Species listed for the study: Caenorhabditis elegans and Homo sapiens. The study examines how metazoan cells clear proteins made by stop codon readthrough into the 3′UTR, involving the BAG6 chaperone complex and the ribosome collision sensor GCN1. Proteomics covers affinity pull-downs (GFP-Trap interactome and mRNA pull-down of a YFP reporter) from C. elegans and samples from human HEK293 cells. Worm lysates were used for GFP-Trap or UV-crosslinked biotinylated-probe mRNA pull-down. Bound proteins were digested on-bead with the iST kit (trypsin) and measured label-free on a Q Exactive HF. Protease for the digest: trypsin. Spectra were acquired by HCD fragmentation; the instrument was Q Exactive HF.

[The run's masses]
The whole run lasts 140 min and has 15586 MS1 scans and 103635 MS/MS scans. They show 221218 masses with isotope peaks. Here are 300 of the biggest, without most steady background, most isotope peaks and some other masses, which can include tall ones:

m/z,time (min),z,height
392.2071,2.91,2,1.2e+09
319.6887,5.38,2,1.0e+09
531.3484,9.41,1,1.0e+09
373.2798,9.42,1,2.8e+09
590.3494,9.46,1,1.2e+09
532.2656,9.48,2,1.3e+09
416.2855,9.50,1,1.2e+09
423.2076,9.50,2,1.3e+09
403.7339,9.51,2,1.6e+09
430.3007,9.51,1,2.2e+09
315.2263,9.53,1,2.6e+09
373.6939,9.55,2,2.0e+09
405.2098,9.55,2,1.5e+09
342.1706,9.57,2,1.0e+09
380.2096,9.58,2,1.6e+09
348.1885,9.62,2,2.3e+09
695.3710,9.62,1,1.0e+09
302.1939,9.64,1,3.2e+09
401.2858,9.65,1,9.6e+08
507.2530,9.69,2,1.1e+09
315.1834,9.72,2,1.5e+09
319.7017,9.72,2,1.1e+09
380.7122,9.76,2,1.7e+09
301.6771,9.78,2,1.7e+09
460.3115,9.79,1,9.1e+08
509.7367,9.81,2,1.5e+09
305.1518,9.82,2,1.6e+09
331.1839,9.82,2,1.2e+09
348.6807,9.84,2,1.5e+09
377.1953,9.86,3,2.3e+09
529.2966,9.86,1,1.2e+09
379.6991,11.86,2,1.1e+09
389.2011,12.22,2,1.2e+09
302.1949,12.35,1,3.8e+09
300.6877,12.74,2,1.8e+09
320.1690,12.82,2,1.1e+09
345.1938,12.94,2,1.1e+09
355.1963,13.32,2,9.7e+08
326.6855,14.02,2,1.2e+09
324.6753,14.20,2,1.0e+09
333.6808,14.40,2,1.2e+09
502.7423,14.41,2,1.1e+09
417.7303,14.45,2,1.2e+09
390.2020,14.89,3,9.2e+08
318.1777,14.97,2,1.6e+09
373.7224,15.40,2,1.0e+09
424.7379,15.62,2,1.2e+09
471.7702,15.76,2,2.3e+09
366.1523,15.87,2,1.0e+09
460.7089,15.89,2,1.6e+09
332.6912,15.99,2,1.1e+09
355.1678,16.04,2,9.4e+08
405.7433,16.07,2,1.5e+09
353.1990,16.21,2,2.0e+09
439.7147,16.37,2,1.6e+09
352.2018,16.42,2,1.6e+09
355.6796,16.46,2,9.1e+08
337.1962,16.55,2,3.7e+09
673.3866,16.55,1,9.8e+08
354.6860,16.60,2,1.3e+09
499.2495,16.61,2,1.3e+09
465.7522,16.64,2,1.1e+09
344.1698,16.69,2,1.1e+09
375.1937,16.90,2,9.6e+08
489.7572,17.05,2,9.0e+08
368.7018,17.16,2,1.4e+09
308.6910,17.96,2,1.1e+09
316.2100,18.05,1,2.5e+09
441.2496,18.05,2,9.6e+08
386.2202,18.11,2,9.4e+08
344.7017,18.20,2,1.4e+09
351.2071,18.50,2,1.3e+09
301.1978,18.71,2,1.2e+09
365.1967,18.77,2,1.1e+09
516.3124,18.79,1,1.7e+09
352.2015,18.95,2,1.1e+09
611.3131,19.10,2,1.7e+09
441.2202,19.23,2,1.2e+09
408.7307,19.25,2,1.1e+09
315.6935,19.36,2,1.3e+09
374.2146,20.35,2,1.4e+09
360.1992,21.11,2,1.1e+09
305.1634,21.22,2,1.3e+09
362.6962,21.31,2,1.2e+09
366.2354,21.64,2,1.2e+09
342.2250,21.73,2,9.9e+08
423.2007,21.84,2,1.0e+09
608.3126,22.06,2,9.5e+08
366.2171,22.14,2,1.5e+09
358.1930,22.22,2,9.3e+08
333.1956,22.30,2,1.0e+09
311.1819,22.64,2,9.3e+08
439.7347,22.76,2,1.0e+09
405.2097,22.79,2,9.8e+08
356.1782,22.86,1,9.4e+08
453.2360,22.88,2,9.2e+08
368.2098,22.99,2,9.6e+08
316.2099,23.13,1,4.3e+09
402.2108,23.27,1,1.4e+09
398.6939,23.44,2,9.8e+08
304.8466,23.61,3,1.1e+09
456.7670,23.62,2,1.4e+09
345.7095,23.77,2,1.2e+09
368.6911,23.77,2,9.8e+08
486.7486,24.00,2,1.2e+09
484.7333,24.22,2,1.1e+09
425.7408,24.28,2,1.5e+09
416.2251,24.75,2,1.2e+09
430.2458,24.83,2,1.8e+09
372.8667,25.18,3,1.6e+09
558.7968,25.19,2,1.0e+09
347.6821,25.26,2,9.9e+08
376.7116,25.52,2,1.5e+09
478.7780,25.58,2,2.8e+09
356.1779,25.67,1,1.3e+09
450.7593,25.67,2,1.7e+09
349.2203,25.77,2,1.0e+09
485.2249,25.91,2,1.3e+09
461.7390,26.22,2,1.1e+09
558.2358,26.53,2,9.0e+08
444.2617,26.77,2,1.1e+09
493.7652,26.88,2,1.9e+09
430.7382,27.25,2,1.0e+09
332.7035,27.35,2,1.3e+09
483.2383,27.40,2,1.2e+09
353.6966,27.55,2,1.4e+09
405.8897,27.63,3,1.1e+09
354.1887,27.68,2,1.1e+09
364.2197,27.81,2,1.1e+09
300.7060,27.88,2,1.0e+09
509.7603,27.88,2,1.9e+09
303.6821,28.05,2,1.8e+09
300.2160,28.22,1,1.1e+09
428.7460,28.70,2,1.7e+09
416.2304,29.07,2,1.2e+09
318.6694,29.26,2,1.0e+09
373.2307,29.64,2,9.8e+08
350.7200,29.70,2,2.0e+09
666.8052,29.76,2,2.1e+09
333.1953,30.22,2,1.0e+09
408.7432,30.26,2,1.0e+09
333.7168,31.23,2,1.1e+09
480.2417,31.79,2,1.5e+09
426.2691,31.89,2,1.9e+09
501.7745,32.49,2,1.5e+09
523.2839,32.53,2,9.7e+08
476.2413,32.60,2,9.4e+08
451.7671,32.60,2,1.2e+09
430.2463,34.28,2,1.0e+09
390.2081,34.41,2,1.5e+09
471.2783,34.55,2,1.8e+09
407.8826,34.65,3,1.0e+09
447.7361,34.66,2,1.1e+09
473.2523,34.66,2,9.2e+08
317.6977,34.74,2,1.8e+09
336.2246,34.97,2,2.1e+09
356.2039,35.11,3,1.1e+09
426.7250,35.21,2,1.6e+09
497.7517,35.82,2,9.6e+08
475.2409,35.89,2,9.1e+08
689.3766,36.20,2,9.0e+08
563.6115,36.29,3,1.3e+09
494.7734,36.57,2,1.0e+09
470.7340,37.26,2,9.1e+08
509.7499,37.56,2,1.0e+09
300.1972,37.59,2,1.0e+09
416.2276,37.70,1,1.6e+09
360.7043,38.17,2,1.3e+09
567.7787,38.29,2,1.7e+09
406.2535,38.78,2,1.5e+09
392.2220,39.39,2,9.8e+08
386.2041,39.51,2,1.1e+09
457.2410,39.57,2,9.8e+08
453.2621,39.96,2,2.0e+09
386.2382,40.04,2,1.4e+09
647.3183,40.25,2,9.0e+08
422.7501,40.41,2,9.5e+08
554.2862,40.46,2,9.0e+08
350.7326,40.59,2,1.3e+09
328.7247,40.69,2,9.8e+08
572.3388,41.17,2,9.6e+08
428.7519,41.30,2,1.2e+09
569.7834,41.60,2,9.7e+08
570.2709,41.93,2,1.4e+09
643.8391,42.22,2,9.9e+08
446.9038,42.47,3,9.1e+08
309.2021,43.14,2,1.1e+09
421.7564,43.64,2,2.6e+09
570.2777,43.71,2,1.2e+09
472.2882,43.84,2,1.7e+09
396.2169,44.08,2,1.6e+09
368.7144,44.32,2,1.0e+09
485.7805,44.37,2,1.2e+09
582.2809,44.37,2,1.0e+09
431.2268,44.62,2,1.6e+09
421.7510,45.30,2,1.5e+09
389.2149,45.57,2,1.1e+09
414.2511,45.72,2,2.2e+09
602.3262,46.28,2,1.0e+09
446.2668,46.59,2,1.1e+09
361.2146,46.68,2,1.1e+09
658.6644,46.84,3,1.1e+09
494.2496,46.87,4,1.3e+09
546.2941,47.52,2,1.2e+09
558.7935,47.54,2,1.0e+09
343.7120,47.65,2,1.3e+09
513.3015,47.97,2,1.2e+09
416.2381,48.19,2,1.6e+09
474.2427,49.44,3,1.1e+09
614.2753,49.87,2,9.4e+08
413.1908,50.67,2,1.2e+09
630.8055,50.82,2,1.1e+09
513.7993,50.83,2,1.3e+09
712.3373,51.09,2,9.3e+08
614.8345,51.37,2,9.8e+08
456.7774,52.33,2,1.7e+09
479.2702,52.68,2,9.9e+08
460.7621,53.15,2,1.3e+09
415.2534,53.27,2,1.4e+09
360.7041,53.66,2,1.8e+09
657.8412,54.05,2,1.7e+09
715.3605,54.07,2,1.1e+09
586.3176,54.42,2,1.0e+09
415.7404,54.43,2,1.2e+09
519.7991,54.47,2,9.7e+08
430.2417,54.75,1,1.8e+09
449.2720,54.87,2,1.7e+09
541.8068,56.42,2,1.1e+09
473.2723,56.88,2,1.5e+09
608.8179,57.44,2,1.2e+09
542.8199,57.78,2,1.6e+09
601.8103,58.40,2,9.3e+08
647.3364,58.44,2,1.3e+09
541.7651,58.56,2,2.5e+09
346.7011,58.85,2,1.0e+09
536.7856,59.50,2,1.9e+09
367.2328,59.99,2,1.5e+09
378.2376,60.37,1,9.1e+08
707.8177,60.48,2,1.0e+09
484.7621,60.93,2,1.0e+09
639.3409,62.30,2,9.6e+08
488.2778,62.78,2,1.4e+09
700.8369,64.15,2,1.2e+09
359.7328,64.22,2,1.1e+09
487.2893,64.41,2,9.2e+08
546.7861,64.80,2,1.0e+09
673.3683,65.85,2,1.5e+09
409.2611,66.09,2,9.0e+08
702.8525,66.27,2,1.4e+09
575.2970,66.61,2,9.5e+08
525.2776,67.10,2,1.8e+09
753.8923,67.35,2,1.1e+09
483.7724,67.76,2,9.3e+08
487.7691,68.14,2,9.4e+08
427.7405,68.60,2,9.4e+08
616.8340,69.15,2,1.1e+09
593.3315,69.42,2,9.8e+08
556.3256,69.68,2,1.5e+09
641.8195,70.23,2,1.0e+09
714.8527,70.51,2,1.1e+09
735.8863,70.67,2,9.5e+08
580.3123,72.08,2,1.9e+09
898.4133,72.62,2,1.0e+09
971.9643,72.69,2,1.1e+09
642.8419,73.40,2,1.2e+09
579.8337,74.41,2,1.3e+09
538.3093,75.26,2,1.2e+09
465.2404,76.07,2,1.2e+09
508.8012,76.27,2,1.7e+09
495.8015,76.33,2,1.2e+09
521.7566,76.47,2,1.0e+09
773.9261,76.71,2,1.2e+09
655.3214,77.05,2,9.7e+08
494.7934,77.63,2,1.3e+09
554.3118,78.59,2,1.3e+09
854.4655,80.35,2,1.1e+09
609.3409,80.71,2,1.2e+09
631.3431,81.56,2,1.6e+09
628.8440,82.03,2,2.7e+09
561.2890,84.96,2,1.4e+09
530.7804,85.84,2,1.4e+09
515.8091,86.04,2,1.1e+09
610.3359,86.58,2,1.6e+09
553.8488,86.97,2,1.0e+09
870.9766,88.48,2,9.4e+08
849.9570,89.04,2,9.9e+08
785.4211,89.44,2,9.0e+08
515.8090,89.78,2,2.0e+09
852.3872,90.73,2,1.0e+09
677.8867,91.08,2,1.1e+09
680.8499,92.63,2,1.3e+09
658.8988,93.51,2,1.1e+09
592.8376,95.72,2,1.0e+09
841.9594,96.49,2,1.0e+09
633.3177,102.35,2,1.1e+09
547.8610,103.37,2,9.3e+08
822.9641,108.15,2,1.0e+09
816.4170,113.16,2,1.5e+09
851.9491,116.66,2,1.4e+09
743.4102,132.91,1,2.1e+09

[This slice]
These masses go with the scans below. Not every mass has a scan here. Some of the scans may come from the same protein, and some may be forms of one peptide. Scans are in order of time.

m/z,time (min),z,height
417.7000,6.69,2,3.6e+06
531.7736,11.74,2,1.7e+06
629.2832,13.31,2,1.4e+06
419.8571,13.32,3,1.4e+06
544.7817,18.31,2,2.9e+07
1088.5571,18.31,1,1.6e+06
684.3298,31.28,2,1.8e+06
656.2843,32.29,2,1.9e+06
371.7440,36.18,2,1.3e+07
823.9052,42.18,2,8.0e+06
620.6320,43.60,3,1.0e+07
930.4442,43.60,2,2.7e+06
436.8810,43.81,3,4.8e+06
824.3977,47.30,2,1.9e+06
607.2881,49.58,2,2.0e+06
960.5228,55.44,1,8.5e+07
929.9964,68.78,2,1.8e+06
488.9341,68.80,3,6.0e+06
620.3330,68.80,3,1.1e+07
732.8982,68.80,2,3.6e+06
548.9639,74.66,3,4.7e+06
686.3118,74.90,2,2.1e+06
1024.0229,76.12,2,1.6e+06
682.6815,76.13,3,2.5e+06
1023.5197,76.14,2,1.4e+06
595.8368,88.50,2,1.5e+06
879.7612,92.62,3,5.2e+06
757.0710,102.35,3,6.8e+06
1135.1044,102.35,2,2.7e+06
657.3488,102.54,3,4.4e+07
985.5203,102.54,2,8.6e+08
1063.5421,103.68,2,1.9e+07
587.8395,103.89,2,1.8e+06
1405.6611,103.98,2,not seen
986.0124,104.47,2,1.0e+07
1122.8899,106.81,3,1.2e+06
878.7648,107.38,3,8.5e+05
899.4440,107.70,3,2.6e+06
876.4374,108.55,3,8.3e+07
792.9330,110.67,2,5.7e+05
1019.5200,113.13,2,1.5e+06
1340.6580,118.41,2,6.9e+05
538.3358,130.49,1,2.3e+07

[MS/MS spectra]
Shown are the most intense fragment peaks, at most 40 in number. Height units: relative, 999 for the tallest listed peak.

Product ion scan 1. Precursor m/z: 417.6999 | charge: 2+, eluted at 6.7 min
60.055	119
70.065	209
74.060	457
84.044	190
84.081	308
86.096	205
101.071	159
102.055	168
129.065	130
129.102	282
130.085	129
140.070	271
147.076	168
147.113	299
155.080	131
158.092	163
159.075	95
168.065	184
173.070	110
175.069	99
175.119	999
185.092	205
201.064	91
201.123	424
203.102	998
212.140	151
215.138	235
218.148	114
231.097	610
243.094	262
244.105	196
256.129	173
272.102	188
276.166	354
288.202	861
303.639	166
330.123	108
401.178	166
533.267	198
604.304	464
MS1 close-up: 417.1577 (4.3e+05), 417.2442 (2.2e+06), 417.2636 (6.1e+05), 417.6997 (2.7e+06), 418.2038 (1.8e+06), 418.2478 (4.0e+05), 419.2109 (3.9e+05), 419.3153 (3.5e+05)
Proposed sequence: TEAGAETR (secure)
Protein: ATP-dependent RNA helicase DDX24 (DDX24, Q9GZR7, Homo sapiens)
Interpreted peaks: a1 (74.06), imm. E-H2O (84.04), imm. E (102.06), y1-NH3 (158.09), y1 (175.12), a2 (203.10), b2 (231.10), y2 (276.17), y5 (533.27), y6 (604.30)

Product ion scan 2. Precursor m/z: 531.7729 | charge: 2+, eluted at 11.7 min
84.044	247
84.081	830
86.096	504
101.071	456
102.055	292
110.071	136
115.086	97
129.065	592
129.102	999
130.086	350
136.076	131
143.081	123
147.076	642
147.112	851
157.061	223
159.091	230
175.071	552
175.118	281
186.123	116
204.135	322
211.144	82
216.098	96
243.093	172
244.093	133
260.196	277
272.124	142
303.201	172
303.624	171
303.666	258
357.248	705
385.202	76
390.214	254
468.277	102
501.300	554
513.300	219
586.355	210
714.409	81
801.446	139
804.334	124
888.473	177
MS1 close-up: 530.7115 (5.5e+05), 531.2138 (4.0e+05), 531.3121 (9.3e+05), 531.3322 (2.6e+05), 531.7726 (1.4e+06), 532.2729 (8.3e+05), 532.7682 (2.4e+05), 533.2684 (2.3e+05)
Proposed sequence: SSSSQTQPLK (secure)
Protein: Golgin subfamily B member 1 (GOLGB1, Q14789, Homo sapiens)
Interpreted peaks: imm. Q-NH3 (84.04), imm. K-NH3 (84.08), imm. L/I (86.10), imm. Q (101.07), y1-H2O (129.10), y1-NH3 (130.09), a2 (147.08), y1 (147.11), b2-H2O (157.06), b2 (175.07), internal PL (211.14), internal SQ (216.10), b3-H2O (244.09), y2 (260.20), y3 (357.25), y4-NH3 (468.28), y5 (586.36), y6 (714.41), y7 (801.45), y8 (888.47)

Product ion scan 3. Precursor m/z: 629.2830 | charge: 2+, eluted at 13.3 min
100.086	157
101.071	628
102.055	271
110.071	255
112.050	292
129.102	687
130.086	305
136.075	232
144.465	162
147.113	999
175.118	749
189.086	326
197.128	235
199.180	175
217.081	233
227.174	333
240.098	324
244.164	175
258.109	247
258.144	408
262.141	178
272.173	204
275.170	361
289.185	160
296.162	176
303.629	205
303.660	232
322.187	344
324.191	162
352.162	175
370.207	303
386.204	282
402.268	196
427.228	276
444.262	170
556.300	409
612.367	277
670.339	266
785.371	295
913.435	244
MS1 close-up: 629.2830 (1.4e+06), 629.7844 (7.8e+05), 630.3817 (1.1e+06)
Proposed sequence: SEQQDNPHFR (secure)
Protein: Tetratricopeptide repeat protein 14 (TTC14, Q96N46, Homo sapiens)
Interpreted peaks: imm. Q (101.07), imm. E (102.06), imm. H (110.07), y1 (175.12), a2 (189.09), b2 (217.08), y2 (322.19), y4 (556.30), y5 (670.34), y6 (785.37), y7 (913.44)

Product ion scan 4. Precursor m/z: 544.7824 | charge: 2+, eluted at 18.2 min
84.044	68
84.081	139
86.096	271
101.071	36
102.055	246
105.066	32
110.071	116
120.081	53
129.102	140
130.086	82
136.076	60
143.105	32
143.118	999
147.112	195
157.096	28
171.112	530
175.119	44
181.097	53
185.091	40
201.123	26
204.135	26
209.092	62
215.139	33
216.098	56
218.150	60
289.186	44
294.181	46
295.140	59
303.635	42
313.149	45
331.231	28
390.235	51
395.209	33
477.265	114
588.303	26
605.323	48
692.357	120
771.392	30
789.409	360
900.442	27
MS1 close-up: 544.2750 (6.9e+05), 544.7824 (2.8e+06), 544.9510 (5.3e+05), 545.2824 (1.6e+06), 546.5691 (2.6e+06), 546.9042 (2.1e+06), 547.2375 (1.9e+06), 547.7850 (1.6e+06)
Proposed sequence: GLEPSQSTAAK (secure)
Protein: ATP-dependent RNA helicase DDX24 (DDX24, Q9GZR7, Homo sapiens)
Interpreted peaks: imm. E-H2O (84.04), imm. K-NH3 (84.08), imm. L/I (86.10), imm. Q (101.07), imm. E (102.06), y1-H2O (129.10), y1-NH3 (130.09), a2 (143.12), y1 (147.11), internal PS-CO (157.10), b2 (171.11), internal PS (185.09), y2-NH3 (201.12), internal SQ (216.10), y2 (218.15), y3 (289.19), internal PSQ-H2O (295.14), internal PSQ (313.15), y4 (390.24), y8^2 (395.21), y5 (477.27), y6-NH3 (588.30), y6 (605.32), y7 (692.36), y8-H2O (771.39), y8 (789.41), y9-H2O (900.44)

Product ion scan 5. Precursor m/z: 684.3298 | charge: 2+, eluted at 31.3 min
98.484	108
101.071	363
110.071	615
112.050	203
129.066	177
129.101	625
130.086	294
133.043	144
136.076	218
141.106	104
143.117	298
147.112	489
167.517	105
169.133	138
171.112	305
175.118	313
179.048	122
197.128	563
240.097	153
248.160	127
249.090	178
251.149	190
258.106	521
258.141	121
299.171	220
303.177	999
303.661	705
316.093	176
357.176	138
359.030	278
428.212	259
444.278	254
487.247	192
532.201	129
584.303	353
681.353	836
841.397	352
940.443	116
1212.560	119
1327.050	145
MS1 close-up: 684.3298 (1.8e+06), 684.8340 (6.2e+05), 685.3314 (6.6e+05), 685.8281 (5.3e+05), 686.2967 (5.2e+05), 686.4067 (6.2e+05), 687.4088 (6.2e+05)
Proposed sequence: AVQEVC(cam)PPPAGDK (probable)
Protein: ATP-dependent DNA helicase DDX31 (DDX31, Q9H8H2, Homo sapiens)
Interpreted peaks: imm. Q (101.07), y1-H2O (129.10), y1-NH3 (130.09), imm. C(cam) (133.04), a2 (143.12), y1 (147.11), b2 (171.11), b3 (299.17), internal VQE (357.18), b4 (428.21), y5 (487.25), y6 (584.30), y7 (681.35), y9 (940.44)

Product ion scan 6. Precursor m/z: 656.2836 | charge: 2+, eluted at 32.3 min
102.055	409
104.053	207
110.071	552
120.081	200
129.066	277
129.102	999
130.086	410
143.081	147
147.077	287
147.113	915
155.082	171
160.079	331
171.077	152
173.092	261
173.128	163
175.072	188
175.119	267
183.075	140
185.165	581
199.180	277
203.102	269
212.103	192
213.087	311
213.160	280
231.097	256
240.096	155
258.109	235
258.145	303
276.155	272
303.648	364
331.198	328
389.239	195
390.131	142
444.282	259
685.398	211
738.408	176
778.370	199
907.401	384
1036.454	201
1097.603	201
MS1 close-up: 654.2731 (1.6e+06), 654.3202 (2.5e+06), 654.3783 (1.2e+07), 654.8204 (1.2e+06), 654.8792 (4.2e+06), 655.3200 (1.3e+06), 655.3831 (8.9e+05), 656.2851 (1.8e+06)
Proposed sequence: SSTEEEMEIEK (secure)
Protein: Golgin subfamily B member 1 (GOLGB1, Q14789, Homo sapiens)
Interpreted peaks: imm. E (102.06), imm. M (104.05), y1-H2O (129.10), y1-NH3 (130.09), a2 (147.08), y1 (147.11), b2 (175.07), b3-H2O (258.11), y2-H2O (258.15), y2 (276.16), y3 (389.24), internal EEM (390.13), y6 (778.37), y7 (907.40), y8 (1036.45)

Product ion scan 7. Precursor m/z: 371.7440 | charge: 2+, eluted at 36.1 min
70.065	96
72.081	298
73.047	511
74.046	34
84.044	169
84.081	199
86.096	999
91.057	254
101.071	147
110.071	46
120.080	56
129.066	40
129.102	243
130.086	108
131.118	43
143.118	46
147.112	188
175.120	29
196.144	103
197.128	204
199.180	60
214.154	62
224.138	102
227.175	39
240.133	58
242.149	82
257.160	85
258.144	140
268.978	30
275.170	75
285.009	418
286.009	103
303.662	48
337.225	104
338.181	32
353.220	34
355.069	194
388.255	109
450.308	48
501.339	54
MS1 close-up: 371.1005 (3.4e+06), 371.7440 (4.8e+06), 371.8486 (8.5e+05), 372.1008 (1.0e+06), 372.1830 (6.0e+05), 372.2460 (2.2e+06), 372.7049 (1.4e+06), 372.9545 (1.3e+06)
Proposed sequence: VAALIQK (uncertain); else AAVLIQK (outside chance)
More than one sequence is compatible with the scan.
Protein: Bleomycin hydrolase (BLMH, Q13867, Homo sapiens) (or a close relative), if the peptide is right
Interpreted peaks (best match): imm. V (72.08), imm. Q-NH3 (84.04), imm. K-NH3 (84.08), imm. L/I (86.10), imm. Q (101.07), y1-H2O (129.10), y1-NH3 (130.09), a2 (143.12), y1 (147.11), internal LI-CO (199.18), a3 (214.15), b3-H2O (224.14), internal LI (227.18), b3 (242.15), y2-H2O (257.16), y2-NH3 (258.14), y2 (275.17), b4-H2O (337.23), y3 (388.26), b5-H2O (450.31), y4 (501.34)

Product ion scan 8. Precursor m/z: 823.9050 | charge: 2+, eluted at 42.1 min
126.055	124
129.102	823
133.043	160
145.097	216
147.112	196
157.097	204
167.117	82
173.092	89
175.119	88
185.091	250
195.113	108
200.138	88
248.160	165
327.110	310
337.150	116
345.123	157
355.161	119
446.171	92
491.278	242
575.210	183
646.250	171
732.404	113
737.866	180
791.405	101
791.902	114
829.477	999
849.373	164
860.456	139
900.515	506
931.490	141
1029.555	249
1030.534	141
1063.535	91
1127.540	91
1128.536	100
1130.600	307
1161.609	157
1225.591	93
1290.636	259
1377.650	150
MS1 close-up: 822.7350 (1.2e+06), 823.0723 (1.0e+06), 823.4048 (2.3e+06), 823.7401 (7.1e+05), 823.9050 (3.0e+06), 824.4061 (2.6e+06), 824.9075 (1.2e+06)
Proposed sequence: TAPSC(cam)TEAPLQGSVTK (secure)
Protein: E3 ubiquitin-protein ligase makorin-1 (MKRN1, Q9UHC7, Homo sapiens)
Interpreted peaks: y1-H2O (129.10), imm. C(cam) (133.04), a2 (145.10), y1 (147.11), internal PS-CO (157.10), b2 (173.09), internal PS (185.09), y2 (248.16), internal PSC(cam)-H2O (327.11), internal PSC(cam) (345.12), internal PSC(cam)T (446.17), y5 (491.28), internal PSC(cam)TE (575.21), internal PSC(cam)TEA (646.25), y14^2 (737.87), y8 (829.48), y9 (900.52), y10 (1029.56), y11 (1130.60), y12 (1290.64), y13 (1377.65)

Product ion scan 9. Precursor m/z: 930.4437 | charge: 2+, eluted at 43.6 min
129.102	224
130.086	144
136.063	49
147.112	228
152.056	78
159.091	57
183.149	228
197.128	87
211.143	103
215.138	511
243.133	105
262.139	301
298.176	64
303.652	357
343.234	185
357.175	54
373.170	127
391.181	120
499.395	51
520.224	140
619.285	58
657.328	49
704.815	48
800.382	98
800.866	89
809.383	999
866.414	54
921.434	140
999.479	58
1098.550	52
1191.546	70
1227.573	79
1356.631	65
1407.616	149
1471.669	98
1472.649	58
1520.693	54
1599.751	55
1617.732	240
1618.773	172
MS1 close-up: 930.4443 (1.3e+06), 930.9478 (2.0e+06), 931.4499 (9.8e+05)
Proposed sequence: EIPLSETERGEVEEDK (secure)
Protein: Golgin subfamily B member 1 (GOLGB1, Q14789, Homo sapiens)
Interpreted peaks: y1-H2O (129.10), y1-NH3 (130.09), y1 (147.11), internal IP-CO (183.15), internal IP (211.14), a2 (215.14), b2 (243.13), y2 (262.14), internal PLS (298.18), y3-H2O (373.17), y3 (391.18), y4 (520.22), y5 (619.29), y14-H2O^2 (800.38), y14-NH3^2 (800.87), y14^2 (809.38), parent-H2O^2 (921.43), y10 (1191.55), y12 (1407.62), y13 (1520.69), y14-H2O (1599.75)

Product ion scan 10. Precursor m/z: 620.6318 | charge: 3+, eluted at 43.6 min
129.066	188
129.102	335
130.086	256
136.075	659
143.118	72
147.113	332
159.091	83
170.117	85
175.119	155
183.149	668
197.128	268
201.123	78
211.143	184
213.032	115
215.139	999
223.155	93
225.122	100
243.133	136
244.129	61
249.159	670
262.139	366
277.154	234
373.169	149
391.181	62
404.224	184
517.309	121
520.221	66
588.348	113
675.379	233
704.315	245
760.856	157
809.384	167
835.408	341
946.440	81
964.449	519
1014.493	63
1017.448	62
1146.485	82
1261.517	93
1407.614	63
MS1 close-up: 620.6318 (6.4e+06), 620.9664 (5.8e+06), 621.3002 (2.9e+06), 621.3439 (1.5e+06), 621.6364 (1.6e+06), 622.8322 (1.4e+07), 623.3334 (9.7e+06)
The same neutral mass as scan 9, in a different charge state and at about the same time. The peaks in common include scan 9's b2, y1, y2, y3, y4, y12 and y14^2.
Proposed sequence: EIPLSETERGEVEEDK (probable)
Protein: Golgin subfamily B member 1 (GOLGB1, Q14789, Homo sapiens)
Interpreted peaks: y1-H2O (129.10), y1-NH3 (130.09), y1 (147.11), a2 (215.14), b2-H2O (225.12), b2 (243.13), y2-H2O (244.13), y2 (262.14), y3-H2O (373.17), y3 (391.18), y4 (520.22), y12^2 (704.32), y13^2 (760.86), y14^2 (809.38), y12 (1407.61)
Another precursor seems to contribute: YLEC(cam)SALTQR/2 at m/z 620.80, with y1 (175.12), b2 (277.15), y3 (404.22), y4 (517.31), y5 (588.35), y6 (675.38), y7 (835.41), y8 (964.45)

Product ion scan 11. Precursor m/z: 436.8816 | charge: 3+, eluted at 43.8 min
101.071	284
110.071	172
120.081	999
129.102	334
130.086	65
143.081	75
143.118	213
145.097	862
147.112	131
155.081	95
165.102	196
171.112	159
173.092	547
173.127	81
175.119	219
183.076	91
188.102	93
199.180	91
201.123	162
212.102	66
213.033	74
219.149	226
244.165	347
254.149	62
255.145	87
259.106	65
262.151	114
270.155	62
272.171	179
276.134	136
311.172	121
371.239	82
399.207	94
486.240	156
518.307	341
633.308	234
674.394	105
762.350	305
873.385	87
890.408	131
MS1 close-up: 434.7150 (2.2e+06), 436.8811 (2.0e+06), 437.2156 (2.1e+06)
Proposed sequence: TAVFQEFSHSR (secure)
Protein: ATP-dependent DNA helicase DDX31 (DDX31, Q9H8H2, Homo sapiens)
Interpreted peaks: imm. Q (101.07), imm. H (110.07), imm. F (120.08), internal AV-CO (143.12), a2 (145.10), b2-H2O (155.08), internal AV (171.11), b2 (173.09), y1 (175.12), a3 (244.17), b3-H2O (254.15), y2 (262.15), internal FQ (276.13), y3 (399.21), y4 (486.24), y5 (633.31), y6 (762.35), y7-NH3 (873.39), y7 (890.41)

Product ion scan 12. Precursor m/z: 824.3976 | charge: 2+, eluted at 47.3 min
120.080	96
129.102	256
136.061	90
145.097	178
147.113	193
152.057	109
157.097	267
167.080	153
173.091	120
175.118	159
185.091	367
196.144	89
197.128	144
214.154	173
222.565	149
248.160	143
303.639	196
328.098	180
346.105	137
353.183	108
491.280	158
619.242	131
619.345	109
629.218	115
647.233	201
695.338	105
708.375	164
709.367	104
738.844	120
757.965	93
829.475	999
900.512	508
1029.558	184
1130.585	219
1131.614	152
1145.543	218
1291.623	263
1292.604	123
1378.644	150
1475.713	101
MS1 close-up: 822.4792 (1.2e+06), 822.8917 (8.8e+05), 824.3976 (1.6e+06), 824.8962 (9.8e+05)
Proposed sequence: unknown

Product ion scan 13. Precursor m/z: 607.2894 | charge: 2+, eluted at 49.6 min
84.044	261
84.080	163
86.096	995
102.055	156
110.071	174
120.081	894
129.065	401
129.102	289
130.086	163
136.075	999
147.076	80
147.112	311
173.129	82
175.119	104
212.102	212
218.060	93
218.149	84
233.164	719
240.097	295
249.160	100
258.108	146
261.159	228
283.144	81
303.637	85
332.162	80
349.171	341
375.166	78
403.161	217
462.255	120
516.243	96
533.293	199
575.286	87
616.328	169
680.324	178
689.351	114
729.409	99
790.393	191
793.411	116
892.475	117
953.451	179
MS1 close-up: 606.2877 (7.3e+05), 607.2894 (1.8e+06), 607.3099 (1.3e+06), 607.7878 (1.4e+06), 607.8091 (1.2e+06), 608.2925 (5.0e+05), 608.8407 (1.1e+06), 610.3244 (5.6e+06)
Proposed sequence: EQYLM(ox)AISDK (secure)
Protein: Golgin subfamily B member 1 (GOLGB1, Q14789, Homo sapiens)
Interpreted peaks: imm. E-H2O (84.04), imm. K-NH3 (84.08), imm. L/I (86.10), a1 (102.06), y1-H2O (129.10), y1-NH3 (130.09), imm. Y (136.08), y1 (147.11), b2-H2O (240.10), b2 (258.11), internal LM(ox)A (332.16), y3 (349.17), b3-H2O (403.16), y4 (462.26), b4-H2O (516.24), y5 (533.29), y6-CH4SO (616.33), y6 (680.32), y7-CH4SO (729.41), y7 (793.41), y8-CH4SO (892.48)

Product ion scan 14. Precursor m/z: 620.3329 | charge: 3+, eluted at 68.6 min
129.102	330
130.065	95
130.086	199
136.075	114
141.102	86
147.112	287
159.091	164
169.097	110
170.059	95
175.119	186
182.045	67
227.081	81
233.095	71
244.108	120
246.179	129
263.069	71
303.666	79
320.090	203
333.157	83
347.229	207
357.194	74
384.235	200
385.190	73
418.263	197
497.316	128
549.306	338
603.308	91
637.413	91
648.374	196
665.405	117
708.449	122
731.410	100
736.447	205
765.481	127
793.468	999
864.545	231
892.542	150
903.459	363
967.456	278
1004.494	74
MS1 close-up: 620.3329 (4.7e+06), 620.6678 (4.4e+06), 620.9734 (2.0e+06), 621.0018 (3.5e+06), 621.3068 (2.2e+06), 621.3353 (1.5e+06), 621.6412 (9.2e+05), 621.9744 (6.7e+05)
Proposed sequence: LNRLPAAGVGDM(ox)VMATVK (secure)
Protein: Large ribosomal subunit protein uL14 (RPL23, P62829, Homo sapiens)
Interpreted peaks: y1-H2O (129.10), y1-NH3 (130.09), internal PA-CO (141.10), y1 (147.11), internal PA (169.10), y2 (246.18), internal DM(ox) (263.07), internal GDM(ox) (320.09), y3 (347.23), b3 (384.24), y4 (418.26), b4 (497.32), y5 (549.31), a6 (637.41), y6 (648.37), b6 (665.41), a7 (708.45), y7-CH4SO (731.41), b7 (736.45), b8 (793.47), a9 (864.55), b9 (892.54), y9-CH4SO (903.46), y9 (967.46)

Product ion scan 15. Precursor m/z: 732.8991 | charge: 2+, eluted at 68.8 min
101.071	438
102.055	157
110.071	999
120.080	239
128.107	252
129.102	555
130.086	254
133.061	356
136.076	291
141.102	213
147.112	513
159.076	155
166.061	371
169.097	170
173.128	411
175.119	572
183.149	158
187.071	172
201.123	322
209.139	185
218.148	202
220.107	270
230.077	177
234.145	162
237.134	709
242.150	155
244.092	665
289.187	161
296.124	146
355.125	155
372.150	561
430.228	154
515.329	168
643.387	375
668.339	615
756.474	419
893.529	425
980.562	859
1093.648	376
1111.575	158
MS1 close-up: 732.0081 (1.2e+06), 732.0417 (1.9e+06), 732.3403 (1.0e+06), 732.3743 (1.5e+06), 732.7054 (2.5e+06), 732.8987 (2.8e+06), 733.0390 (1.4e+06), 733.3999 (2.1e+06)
Proposed sequence: DQQLSHLQNLIR (secure)
Protein: Golgin subfamily B member 1 (GOLGB1, Q14789, Homo sapiens)
Interpreted peaks: imm. Q (101.07), imm. H (110.07), internal LS-CO (173.13), y1 (175.12), internal LS (201.12), internal QL (242.15), b2 (244.09), b3-NH3 (355.13), b3 (372.15), y4 (515.33), y5 (643.39), y6 (756.47), y7 (893.53), y8 (980.56), y9 (1093.65)

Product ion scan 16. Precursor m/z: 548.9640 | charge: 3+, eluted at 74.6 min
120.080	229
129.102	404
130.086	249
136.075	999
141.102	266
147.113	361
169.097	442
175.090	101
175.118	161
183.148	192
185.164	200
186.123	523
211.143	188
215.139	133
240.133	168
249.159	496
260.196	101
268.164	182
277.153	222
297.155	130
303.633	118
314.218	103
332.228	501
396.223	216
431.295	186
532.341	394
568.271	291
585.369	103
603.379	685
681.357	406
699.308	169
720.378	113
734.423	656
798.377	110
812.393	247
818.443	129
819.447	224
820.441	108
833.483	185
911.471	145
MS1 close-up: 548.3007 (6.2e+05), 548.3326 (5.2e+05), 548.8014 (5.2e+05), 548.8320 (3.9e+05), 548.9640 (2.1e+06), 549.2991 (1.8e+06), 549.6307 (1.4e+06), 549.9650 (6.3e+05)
Proposed sequence: LPAAGVGDMVMATVK(cam)K (probable)
Protein: Large ribosomal subunit protein uL14 (RPL23, P62829, Homo sapiens)
Interpreted peaks: y1-H2O (129.10), y1-NH3 (130.09), internal PA-CO (141.10), y1 (147.11), internal PA (169.10), a2 (183.15), b2 (211.14), internal PAA (240.13), internal PAAG (297.16), y2-H2O (314.22), y2 (332.23), internal PAAGV (396.22), y3 (431.30), y4 (532.34), y5-H2O (585.37), y5 (603.38), b8 (681.36), y6 (734.42), b9 (812.39), y7 (833.48), b10 (911.47)

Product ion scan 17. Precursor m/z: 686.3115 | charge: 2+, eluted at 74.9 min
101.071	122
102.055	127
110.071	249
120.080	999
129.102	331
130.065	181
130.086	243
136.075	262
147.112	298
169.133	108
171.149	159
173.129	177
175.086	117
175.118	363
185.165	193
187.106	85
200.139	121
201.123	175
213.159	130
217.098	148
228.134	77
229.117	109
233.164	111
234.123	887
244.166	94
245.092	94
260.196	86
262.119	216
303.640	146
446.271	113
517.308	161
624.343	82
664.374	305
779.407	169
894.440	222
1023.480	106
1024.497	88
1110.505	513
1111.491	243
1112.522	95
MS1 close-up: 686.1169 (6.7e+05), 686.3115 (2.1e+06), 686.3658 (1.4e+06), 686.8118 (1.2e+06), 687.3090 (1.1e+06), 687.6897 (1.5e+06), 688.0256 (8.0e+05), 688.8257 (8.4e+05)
Proposed sequence: NFSEDDFASALR (secure)
Protein: Tetratricopeptide repeat protein 14 (TTC14, Q96N46, Homo sapiens)
Interpreted peaks: imm. E (102.06), imm. F (120.08), y1 (175.12), a2 (234.12), b2-NH3 (245.09), b2 (262.12), y4 (446.27), y5 (517.31), y6 (664.37), y7 (779.41), y8 (894.44), y9 (1023.48), y10 (1110.51)

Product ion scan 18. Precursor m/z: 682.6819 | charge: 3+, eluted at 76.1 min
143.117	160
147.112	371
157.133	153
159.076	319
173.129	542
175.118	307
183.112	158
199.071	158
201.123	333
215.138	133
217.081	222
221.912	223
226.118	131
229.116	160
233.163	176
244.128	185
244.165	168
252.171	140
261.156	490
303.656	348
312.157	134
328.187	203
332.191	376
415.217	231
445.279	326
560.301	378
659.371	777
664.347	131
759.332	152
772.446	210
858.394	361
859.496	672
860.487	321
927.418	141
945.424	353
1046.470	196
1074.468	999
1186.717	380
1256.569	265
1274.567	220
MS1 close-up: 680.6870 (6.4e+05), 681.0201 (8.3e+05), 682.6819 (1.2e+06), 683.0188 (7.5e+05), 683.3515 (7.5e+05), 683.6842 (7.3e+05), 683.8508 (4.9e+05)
Proposed sequence: TGEADREVSEISIVDIANK (secure)
Protein: Golgin subfamily B member 1 (GOLGB1, Q14789, Homo sapiens)
Interpreted peaks: y1 (147.11), b2 (159.08), internal IS-CO (173.13), internal IS-H2O (183.11), internal SE-H2O (199.07), internal IS (201.12), internal SE (217.08), internal EV (229.12), y2-NH3 (244.13), y2 (261.16), internal IVD (328.19), y3 (332.19), internal SIVD (415.22), y4 (445.28), y5 (560.30), y6 (659.37), b7 (759.33), y7 (772.45), b8 (858.39), y8 (859.50), b9-H2O (927.42), b9 (945.42), a10 (1046.47), b10 (1074.47), b12-H2O (1256.57), b12 (1274.57)

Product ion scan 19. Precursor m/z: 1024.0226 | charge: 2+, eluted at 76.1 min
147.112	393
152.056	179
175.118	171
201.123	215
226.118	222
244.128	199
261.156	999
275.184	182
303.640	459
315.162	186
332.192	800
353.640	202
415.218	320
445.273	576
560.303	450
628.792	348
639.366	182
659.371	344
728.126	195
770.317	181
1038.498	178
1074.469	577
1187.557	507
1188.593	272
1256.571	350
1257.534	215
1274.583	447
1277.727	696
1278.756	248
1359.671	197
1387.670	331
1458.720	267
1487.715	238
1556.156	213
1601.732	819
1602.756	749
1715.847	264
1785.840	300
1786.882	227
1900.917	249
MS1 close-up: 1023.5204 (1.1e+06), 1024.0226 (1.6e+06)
Proposed sequence: TGEADREVSEISIVDIANK with an M+1 precursor (secure)
Protein: Golgin subfamily B member 1 (GOLGB1, Q14789, Homo sapiens)
Interpreted peaks: y1 (147.11), internal IS (201.12), y2-NH3 (244.13), y2 (261.16), y3-NH3 (315.16), y3 (332.19), internal SIVD (415.22), y4 (445.27), y5 (560.30), b12-H2O^2 (628.79), y6 (659.37), b10 (1074.47), b11 (1187.56), b12-H2O (1256.57), b12 (1274.58), a13 (1359.67), b13 (1387.67)

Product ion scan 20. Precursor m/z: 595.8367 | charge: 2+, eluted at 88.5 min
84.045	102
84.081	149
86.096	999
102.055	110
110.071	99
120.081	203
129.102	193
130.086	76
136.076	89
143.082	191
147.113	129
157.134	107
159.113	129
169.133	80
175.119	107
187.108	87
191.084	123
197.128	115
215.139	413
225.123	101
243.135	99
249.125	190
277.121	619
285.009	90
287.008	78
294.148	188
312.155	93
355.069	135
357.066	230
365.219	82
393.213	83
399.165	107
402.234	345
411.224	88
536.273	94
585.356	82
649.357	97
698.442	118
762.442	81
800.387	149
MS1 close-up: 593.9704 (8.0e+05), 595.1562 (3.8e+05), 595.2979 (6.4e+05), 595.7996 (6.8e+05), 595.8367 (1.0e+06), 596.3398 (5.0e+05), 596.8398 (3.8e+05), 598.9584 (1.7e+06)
Proposed sequence: ELSVLLLEM(ox)K (secure)
Protein: Golgin subfamily B member 1 (GOLGB1, Q14789, Homo sapiens)
Interpreted peaks: imm. E-H2O (84.05), imm. K-NH3 (84.08), imm. L/I (86.10), a1 (102.06), y1-H2O (129.10), y1-NH3 (130.09), y1 (147.11), internal SV-CO (159.11), internal SV (187.11), a2 (215.14), b2-H2O (225.12), b2 (243.14), y2-NH3 (277.12), y2 (294.15), b3-H2O (312.16), b4-H2O (411.22), y4 (536.27), y5-CH4SO (585.36), y5 (649.36), y6-CH4SO (698.44), y6 (762.44)

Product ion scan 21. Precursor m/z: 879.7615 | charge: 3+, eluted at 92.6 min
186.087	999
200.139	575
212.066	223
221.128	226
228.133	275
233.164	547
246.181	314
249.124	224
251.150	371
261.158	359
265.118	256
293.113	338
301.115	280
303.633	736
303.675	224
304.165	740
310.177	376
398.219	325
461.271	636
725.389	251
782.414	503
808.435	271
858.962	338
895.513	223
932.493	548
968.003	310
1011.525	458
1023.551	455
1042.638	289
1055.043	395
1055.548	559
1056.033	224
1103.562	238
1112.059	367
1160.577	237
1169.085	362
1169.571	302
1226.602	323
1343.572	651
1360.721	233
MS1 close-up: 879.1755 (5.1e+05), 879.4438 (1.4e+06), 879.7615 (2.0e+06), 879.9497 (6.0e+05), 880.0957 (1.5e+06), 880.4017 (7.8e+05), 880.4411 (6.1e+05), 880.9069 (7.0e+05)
Proposed sequence: NADNNSSAFTALSEERDQLLSQVK (probable)
Protein: Golgin subfamily B member 1 (GOLGB1, Q14789, Homo sapiens)
Interpreted peaks: b2 (186.09), y2 (246.18), b3 (301.12), y4 (461.27), y14^2 (808.44), y15^2 (858.96), y16^2 (932.49), y17^2 (968.00), y18^2 (1011.53), y19^2 (1055.04), y19^2 M+1 (1055.55), y20^2 (1112.06), y21-NH3^2 (1160.58), y21^2 (1169.09), y22^2 (1226.60)

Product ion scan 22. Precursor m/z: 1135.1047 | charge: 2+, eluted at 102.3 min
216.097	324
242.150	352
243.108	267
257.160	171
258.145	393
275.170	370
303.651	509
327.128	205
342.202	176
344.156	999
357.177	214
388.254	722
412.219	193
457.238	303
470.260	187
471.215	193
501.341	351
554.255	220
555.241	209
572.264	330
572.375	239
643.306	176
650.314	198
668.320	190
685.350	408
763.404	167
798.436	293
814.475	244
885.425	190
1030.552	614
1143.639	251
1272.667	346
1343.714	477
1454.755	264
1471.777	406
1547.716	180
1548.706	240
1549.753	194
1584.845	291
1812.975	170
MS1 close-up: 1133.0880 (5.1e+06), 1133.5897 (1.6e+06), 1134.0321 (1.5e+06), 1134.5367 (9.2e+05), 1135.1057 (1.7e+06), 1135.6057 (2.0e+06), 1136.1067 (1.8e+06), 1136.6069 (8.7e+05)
Proposed sequence: TNQIDLLQAEISENQAIIQK (secure)
Protein: Golgin subfamily B member 1 (GOLGB1, Q14789, Homo sapiens)
Interpreted peaks: b2 (216.10), internal QI (242.15), internal NQ (243.11), y2-H2O (257.16), y2-NH3 (258.15), y2 (275.17), b3-NH3 (327.13), internal IDL (342.20), b3 (344.16), internal QID (357.18), y3 (388.25), b4 (457.24), internal QIDL (470.26), y4 (501.34), b5-H2O (554.26), b5-NH3 (555.24), b5 (572.26), y5 (572.38), b6-NH3 (668.32), b6 (685.35), b7 (798.44), y7 (814.48), y9 (1030.55), y10 (1143.64), y11 (1272.67), y12 (1343.71), y13-NH3 (1454.76), y13 (1471.78), y14 (1584.85), y16 (1812.98)

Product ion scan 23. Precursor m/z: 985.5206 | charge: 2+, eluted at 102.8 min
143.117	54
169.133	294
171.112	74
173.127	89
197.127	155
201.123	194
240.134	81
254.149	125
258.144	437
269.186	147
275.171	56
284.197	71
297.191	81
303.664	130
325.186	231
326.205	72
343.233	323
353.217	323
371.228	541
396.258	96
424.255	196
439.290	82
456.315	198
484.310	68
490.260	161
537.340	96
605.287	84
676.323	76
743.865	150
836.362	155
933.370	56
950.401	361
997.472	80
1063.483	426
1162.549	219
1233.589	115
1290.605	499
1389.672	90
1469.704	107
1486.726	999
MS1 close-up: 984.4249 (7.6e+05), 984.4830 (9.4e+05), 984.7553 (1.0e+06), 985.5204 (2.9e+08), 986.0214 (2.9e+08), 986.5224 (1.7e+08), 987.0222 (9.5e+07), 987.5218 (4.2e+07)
Proposed sequence: ISLGLPVGAVINC(cam)ADNTGAK (probable); else ISGLLPVGAVINC(cam)ADNTGAK (outside chance)
The peaks leave doubt about the order of one residue pair.
Protein: Large ribosomal subunit protein uL14 (RPL23, P62829, Homo sapiens)
Interpreted peaks (best match): internal LG-CO (143.12), internal PV-CO (169.13), internal LG (171.11), a2 (173.13), internal PV (197.13), b2 (201.12), internal PVG (254.15), y3-NH3 (258.14), y3 (275.17), internal LGL (284.20), internal PVGA (325.19), a4 (343.23), b4-H2O (353.22), b4 (371.23), internal PVGAV (424.26), a5 (456.32), b5 (484.31), y5 (490.26), internal PVGAVI (537.34), y6 (605.29), y7 (676.32), y15^2 (743.87), y8 (836.36), y9-NH3 (933.37), y9 (950.40), y10 (1063.48), y11 (1162.55), y12 (1233.59), y13 (1290.61), y14 (1389.67), y15-NH3 (1469.70), y15 (1486.73)

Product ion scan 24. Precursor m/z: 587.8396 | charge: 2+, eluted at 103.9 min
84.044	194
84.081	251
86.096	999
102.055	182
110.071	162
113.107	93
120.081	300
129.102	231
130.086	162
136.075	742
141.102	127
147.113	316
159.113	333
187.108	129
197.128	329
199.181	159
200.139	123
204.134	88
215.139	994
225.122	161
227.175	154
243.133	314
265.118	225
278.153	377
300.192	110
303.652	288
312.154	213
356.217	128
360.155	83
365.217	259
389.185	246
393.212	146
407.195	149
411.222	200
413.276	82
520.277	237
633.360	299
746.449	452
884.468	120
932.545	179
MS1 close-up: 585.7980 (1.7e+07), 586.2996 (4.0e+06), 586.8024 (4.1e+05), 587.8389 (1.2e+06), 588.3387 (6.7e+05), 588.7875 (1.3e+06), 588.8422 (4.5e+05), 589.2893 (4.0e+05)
Against scan 20, the neutral mass is about 15.99 Da lighter. The peaks in common include scan 20's b2 and y1. Moved by the same mass: that scan's y2 to 278.15, y4 to 520.28, y5 to 633.36, y6 to 746.45.
Proposed sequence: ELSVLLLEMK (secure)
Protein: Golgin subfamily B member 1 (GOLGB1, Q14789, Homo sapiens)
Interpreted peaks: imm. E-H2O (84.04), imm. K-NH3 (84.08), imm. L/I (86.10), a1 (102.06), y1-H2O (129.10), y1-NH3 (130.09), y1 (147.11), internal SV-CO (159.11), internal SV (187.11), internal LL-CO (199.18), a2 (215.14), b2-H2O (225.12), internal LL (227.18), b2 (243.13), y2 (278.15), internal LSV (300.19), b3-H2O (312.15), internal LLE (356.22), y6-NH3^2 (365.22), y3-H2O (389.19), y3 (407.20), b4-H2O (411.22), internal LSVL (413.28), y4 (520.28), y5 (633.36), y6 (746.45), y8 (932.55)

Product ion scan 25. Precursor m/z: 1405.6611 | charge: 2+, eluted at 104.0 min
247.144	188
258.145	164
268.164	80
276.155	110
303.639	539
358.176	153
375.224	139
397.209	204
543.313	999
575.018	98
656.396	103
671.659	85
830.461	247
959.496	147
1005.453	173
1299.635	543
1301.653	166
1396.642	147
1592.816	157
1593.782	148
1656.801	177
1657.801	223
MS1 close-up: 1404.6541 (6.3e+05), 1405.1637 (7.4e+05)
Proposed sequence: VFLEDTGQDFPLM(ox)PNEESSLPAVEK with an M+2 precursor (probable)
Protein: Golgin subfamily B member 1 (GOLGB1, Q14789, Homo sapiens)
Interpreted peaks: b2 (247.14), y2-H2O (258.15), internal PAV (268.16), y2 (276.16), y3 (375.22), internal PAVE (397.21), y5 (543.31), y6 (656.40), y8 (830.46), y9 (959.50), b9 (1005.45), y12 (1299.64), y15-CH4SO (1592.82), y15 (1656.80), y15 M+1 (1657.80)

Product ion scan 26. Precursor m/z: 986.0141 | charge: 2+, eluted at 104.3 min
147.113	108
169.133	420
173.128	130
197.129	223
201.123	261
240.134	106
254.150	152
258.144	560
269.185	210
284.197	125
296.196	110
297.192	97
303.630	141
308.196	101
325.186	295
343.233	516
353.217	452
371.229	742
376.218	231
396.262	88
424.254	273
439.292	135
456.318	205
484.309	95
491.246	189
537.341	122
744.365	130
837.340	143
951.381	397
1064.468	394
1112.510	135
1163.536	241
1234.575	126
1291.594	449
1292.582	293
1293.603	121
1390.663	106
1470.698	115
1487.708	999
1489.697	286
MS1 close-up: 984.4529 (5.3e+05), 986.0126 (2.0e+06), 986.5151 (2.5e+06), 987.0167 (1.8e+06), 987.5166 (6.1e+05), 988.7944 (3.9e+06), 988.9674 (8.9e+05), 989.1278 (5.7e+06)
Compared with scan 23, this peptide measures about 0.99 Da heavier. Shared peaks include that scan's b2, b4 and b5. Shifted by that mass: scan 23's y5 to 491.25, y8 to 837.34, y9 to 951.38, y10 to 1064.47, y11 to 1163.54.
Proposed sequence: ISLGLPVGAVINC(cam)ADN(deam)TGAK (secure)
Protein: Large ribosomal subunit protein uL14 (RPL23, P62829, Homo sapiens)
Interpreted peaks: y1 (147.11), internal PV-CO (169.13), a2 (173.13), internal PV (197.13), b2 (201.12), internal PVG (254.15), y3-NH3 (258.14), internal LGL (284.20), b3-H2O (296.20), internal PVGA (325.19), a4 (343.23), b4-H2O (353.22), b4 (371.23), y4 (376.22), internal PVGAV (424.25), a5 (456.32), b5 (484.31), y5 (491.25), internal PVGAVI (537.34), y15^2 (744.37), y8 (837.34), y9 (951.38), y10 (1064.47), y11 (1163.54), y12 (1234.58), y13 (1291.59), y14 (1390.66), y15-NH3 (1470.70), y15 (1487.71)

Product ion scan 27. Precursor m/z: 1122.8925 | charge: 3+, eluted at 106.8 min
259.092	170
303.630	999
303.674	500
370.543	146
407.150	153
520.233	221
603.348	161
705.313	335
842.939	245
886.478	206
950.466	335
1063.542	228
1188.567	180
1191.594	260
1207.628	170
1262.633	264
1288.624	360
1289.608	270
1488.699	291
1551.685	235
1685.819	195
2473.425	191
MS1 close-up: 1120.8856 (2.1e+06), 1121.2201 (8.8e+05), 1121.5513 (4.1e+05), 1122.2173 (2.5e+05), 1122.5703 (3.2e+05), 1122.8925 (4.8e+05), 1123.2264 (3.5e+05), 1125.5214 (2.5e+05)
Proposed sequence: EEFISTLQAQLSQTQAEQAAQLSSM(ox)QQVVR with an M+1 precursor (uncertain)
Protein: a variant or close relative of Golgin subfamily B member 1 (GOLGB1, Q14789, Homo sapiens), if the peptide is right
Interpreted peaks: b2 (259.09), y8 (950.47), y9 (1063.54), y10 (1191.59), y11 (1262.63)

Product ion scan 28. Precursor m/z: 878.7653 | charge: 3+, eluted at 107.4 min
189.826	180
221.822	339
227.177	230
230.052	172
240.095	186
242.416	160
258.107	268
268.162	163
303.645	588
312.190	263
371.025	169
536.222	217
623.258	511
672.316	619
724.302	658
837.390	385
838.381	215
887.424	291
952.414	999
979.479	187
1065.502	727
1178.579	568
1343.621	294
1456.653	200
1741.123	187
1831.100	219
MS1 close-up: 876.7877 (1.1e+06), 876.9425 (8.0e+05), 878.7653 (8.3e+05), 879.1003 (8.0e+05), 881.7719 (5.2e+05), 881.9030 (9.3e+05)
Proposed sequence: TPIIGSC(cam)GTQEQALLIDLTSNSC(cam)R (probable)
Protein: Golgin subfamily B member 1 (GOLGB1, Q14789, Homo sapiens)
Interpreted peaks: internal QE-H2O (240.10), internal QE (258.11), b3 (312.19), y4 (536.22), y5 (623.26), y6 (724.30), y7 (837.39), b9 (887.42), y8 (952.41), y9 (1065.50), y10 (1178.58), b13 (1343.62)

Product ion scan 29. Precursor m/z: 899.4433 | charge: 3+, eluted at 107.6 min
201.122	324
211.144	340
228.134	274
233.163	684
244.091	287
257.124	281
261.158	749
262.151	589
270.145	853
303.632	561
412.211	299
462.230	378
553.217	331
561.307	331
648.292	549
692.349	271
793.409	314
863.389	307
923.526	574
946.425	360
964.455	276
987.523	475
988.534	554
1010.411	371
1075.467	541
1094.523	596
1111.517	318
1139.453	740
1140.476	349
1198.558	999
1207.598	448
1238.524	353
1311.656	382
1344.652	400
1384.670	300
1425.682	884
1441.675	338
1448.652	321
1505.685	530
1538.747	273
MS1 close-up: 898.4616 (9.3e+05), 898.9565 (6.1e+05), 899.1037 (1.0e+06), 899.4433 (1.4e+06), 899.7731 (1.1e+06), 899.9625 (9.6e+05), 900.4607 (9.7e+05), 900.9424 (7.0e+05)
Proposed sequence: SSLAASSSLSSIVGPLVEM(ox)NTGEAESR with an M+1 precursor (probable)
Protein: E3 ubiquitin-protein ligase makorin-1 (MKRN1, Q9UHC7, Homo sapiens)
Interpreted peaks: y2 (262.15), b3-H2O (270.15), b5-H2O (412.21), y4 (462.23), y6 (648.29), y8 (863.39), y9 (1010.41), y10 (1139.45), y11 (1238.52), y13-CH4SO (1384.67), y14-CH4SO (1441.68), y13 (1448.65), y14 (1505.69)

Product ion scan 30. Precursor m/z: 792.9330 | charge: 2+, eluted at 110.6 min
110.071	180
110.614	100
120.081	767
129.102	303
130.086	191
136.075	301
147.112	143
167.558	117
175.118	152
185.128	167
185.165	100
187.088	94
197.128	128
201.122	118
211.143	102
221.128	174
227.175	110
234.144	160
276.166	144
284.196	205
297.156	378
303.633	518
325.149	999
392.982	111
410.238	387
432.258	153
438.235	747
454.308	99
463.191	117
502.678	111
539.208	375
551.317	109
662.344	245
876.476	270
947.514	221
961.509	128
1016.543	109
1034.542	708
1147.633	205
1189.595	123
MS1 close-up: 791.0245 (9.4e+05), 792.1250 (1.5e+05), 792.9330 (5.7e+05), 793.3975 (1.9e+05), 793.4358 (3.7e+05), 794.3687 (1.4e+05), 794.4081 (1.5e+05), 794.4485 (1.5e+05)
Proposed sequence: (pyro)-QNVLLSATLTEGVTR (secure)
Protein: ATP-dependent DNA helicase DDX31 (DDX31, Q9H8H2, Homo sapiens)
Interpreted peaks: y1 (175.12), internal LS (201.12), internal LL (227.18), y2 (276.17), a3 (297.16), b3 (325.15), a4 (410.24), y4 (432.26), b4 (438.24), b5 (551.32), y6 (662.34), y8 (876.48), y9 (947.51), y10-H2O (1016.54), y10 (1034.54), y11 (1147.63)

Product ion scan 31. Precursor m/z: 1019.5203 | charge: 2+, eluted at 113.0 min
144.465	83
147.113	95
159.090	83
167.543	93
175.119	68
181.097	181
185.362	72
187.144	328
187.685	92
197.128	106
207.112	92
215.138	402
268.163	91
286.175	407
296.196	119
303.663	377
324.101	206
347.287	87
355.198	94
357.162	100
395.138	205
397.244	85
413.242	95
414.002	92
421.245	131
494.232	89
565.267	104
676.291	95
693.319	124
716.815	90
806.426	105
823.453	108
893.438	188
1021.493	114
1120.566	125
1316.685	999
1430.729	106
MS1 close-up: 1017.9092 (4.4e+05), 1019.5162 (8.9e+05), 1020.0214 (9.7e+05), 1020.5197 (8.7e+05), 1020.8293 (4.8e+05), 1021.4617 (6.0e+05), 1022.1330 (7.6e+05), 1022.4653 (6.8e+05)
Proposed sequence: TLAYC(cam)IPVVQSLQAMESK (secure)
Protein: ATP-dependent DNA helicase DDX31 (DDX31, Q9H8H2, Homo sapiens)
Interpreted peaks: y1 (147.11), a2 (187.14), b2-H2O (197.13), b2 (215.14), b3-H2O (268.16), b3 (286.18), internal PVV (296.20), internal YC(cam) (324.10), internal AYC(cam) (395.14), y4 (494.23), y5 (565.27), y6-NH3 (676.29), y6 (693.32), y8 (893.44), y9 (1021.49), y10 (1120.57), y12 (1316.69)

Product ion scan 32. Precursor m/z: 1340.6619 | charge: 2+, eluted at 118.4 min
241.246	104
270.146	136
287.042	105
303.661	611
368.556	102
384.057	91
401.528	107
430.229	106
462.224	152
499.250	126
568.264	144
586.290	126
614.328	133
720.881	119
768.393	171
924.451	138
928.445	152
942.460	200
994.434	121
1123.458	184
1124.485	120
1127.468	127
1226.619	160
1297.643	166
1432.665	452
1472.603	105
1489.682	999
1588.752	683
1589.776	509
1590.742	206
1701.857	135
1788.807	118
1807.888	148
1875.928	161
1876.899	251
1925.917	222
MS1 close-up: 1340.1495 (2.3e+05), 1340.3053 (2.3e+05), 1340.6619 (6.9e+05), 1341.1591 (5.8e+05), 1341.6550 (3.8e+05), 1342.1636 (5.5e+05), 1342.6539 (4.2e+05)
Proposed sequence: SSLAASSSLSSIVGPLVEMNTGEAESR with an M+1 precursor (probable)
Protein: E3 ubiquitin-protein ligase makorin-1 (MKRN1, Q9UHC7, Homo sapiens)
Interpreted peaks: b3-H2O (270.15), b5 (430.23), y4 (462.22), b6-H2O (499.25), b7-H2O (586.29), y9 (994.43), y10 (1123.46), y13 (1432.67), y14 (1489.68), y15 (1588.75), y16 (1701.86), y18 (1875.93)

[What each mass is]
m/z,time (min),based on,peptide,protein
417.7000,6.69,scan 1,TEAGAETR,DDX24
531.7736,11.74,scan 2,SSSSQTQPLK,GOLGB1
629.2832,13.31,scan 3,SEQQDNPHFR,TTC14
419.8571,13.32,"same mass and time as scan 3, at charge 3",SEQQDNPHFR,TTC14
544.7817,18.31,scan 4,GLEPSQSTAAK,DDX24
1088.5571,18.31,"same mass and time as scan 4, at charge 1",GLEPSQSTAAK,DDX24
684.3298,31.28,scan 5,AVQEVC(cam)PPPAGDK,DDX31
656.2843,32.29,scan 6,SSTEEEMEIEK,GOLGB1
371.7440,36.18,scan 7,VAALIQK (only a guess),"BLMH (or a close relative), if the peptide is right"
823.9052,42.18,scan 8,TAPSC(cam)TEAPLQGSVTK,MKRN1
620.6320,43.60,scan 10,EIPLSETERGEVEEDK,GOLGB1
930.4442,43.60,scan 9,EIPLSETERGEVEEDK,GOLGB1
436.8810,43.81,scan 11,TAVFQEFSHSR,DDX31
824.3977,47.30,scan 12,unknown,-
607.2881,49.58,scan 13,EQYLM(ox)AISDK,GOLGB1
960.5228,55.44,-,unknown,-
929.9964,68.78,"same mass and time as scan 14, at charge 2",LNRLPAAGVGDM(ox)VMATVK,RPL23
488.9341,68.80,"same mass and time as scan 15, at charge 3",DQQLSHLQNLIR,GOLGB1
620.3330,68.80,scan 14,LNRLPAAGVGDM(ox)VMATVK,RPL23
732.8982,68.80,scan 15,DQQLSHLQNLIR,GOLGB1
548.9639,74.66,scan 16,LPAAGVGDMVMATVK(cam)K,RPL23
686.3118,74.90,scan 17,NFSEDDFASALR,TTC14
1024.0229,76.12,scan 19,TGEADREVSEISIVDIANK with an M+1 precursor,GOLGB1
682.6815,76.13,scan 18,TGEADREVSEISIVDIANK,GOLGB1
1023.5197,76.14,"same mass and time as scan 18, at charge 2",TGEADREVSEISIVDIANK,GOLGB1
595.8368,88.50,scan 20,ELSVLLLEM(ox)K,GOLGB1
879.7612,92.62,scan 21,NADNNSSAFTALSEERDQLLSQVK,GOLGB1
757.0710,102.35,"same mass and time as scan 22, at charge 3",TNQIDLLQAEISENQAIIQK,GOLGB1
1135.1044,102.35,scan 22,TNQIDLLQAEISENQAIIQK,GOLGB1
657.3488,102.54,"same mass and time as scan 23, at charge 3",ISLGLPVGAVINC(cam)ADNTGAK,RPL23
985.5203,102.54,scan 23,ISLGLPVGAVINC(cam)ADNTGAK,RPL23
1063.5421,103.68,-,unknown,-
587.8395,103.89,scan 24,ELSVLLLEMK,GOLGB1
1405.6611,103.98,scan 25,VFLEDTGQDFPLM(ox)PNEESSLPAVEK with an M+2 precursor,GOLGB1
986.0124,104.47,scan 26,ISLGLPVGAVINC(cam)ADN(deam)TGAK,RPL23
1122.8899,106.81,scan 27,EEFISTLQAQLSQTQAEQAAQLSSM(ox)QQVVR with an M+1 precursor (uncertain),"a variant or close relative of GOLGB1, if the peptide is right"
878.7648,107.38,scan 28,TPIIGSC(cam)GTQEQALLIDLTSNSC(cam)R,GOLGB1
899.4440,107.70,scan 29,SSLAASSSLSSIVGPLVEM(ox)NTGEAESR with an M+1 precursor,MKRN1
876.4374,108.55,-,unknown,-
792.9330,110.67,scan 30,(pyro)-QNVLLSATLTEGVTR,DDX31
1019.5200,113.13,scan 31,TLAYC(cam)IPVVQSLQAMESK,DDX31
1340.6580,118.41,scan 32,SSLAASSSLSSIVGPLVEMNTGEAESR with an M+1 precursor,MKRN1
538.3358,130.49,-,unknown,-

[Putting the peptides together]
- Scans 1 and 4: 2 peptides of ATP-dependent RNA helicase DDX24 (DDX24, Q9GZR7, Homo sapiens). These scans cover residues 162-172 and 279-286 of its 859 residues.
- Scans 2, 6, 9, 10, 13, 15, 18, 19, 20, 21, 22, 24, 25 and 28: 11 peptides of Golgin subfamily B member 1 (GOLGB1, Q14789, Homo sapiens). These scans cover residues 138-148, 517-535, 558-567, 613-637, 731-754, 1026-1041, 1105-1124, 2968-2989, 2993-3002 and 3191-3214 of its 3259 residues. Scan 27 may belong here too.
- Scans 3 and 17: 2 peptides of Tetratricopeptide repeat protein 14 (TTC14, Q96N46, Homo sapiens). These scans cover residues 23-32 and 288-299 of its 770 residues.
- Scans 5, 11, 30 and 31: 4 peptides of ATP-dependent DNA helicase DDX31 (DDX31, Q9H8H2, Homo sapiens). These scans cover residues 282-299, 417-431, 459-471 and 568-578 of its 851 residues.
- Scans 8, 29 and 32: 2 peptides of E3 ubiquitin-protein ligase makorin-1 (MKRN1, Q9UHC7, Homo sapiens). These scans cover residues 126-152 and 182-197 of its 482 residues.
- Scans 14, 16, 23 and 26: 3 peptides of Large ribosomal subunit protein uL14 (RPL23, P62829, Homo sapiens). These scans cover residues 16-35 and 49-67 of its 140 residues.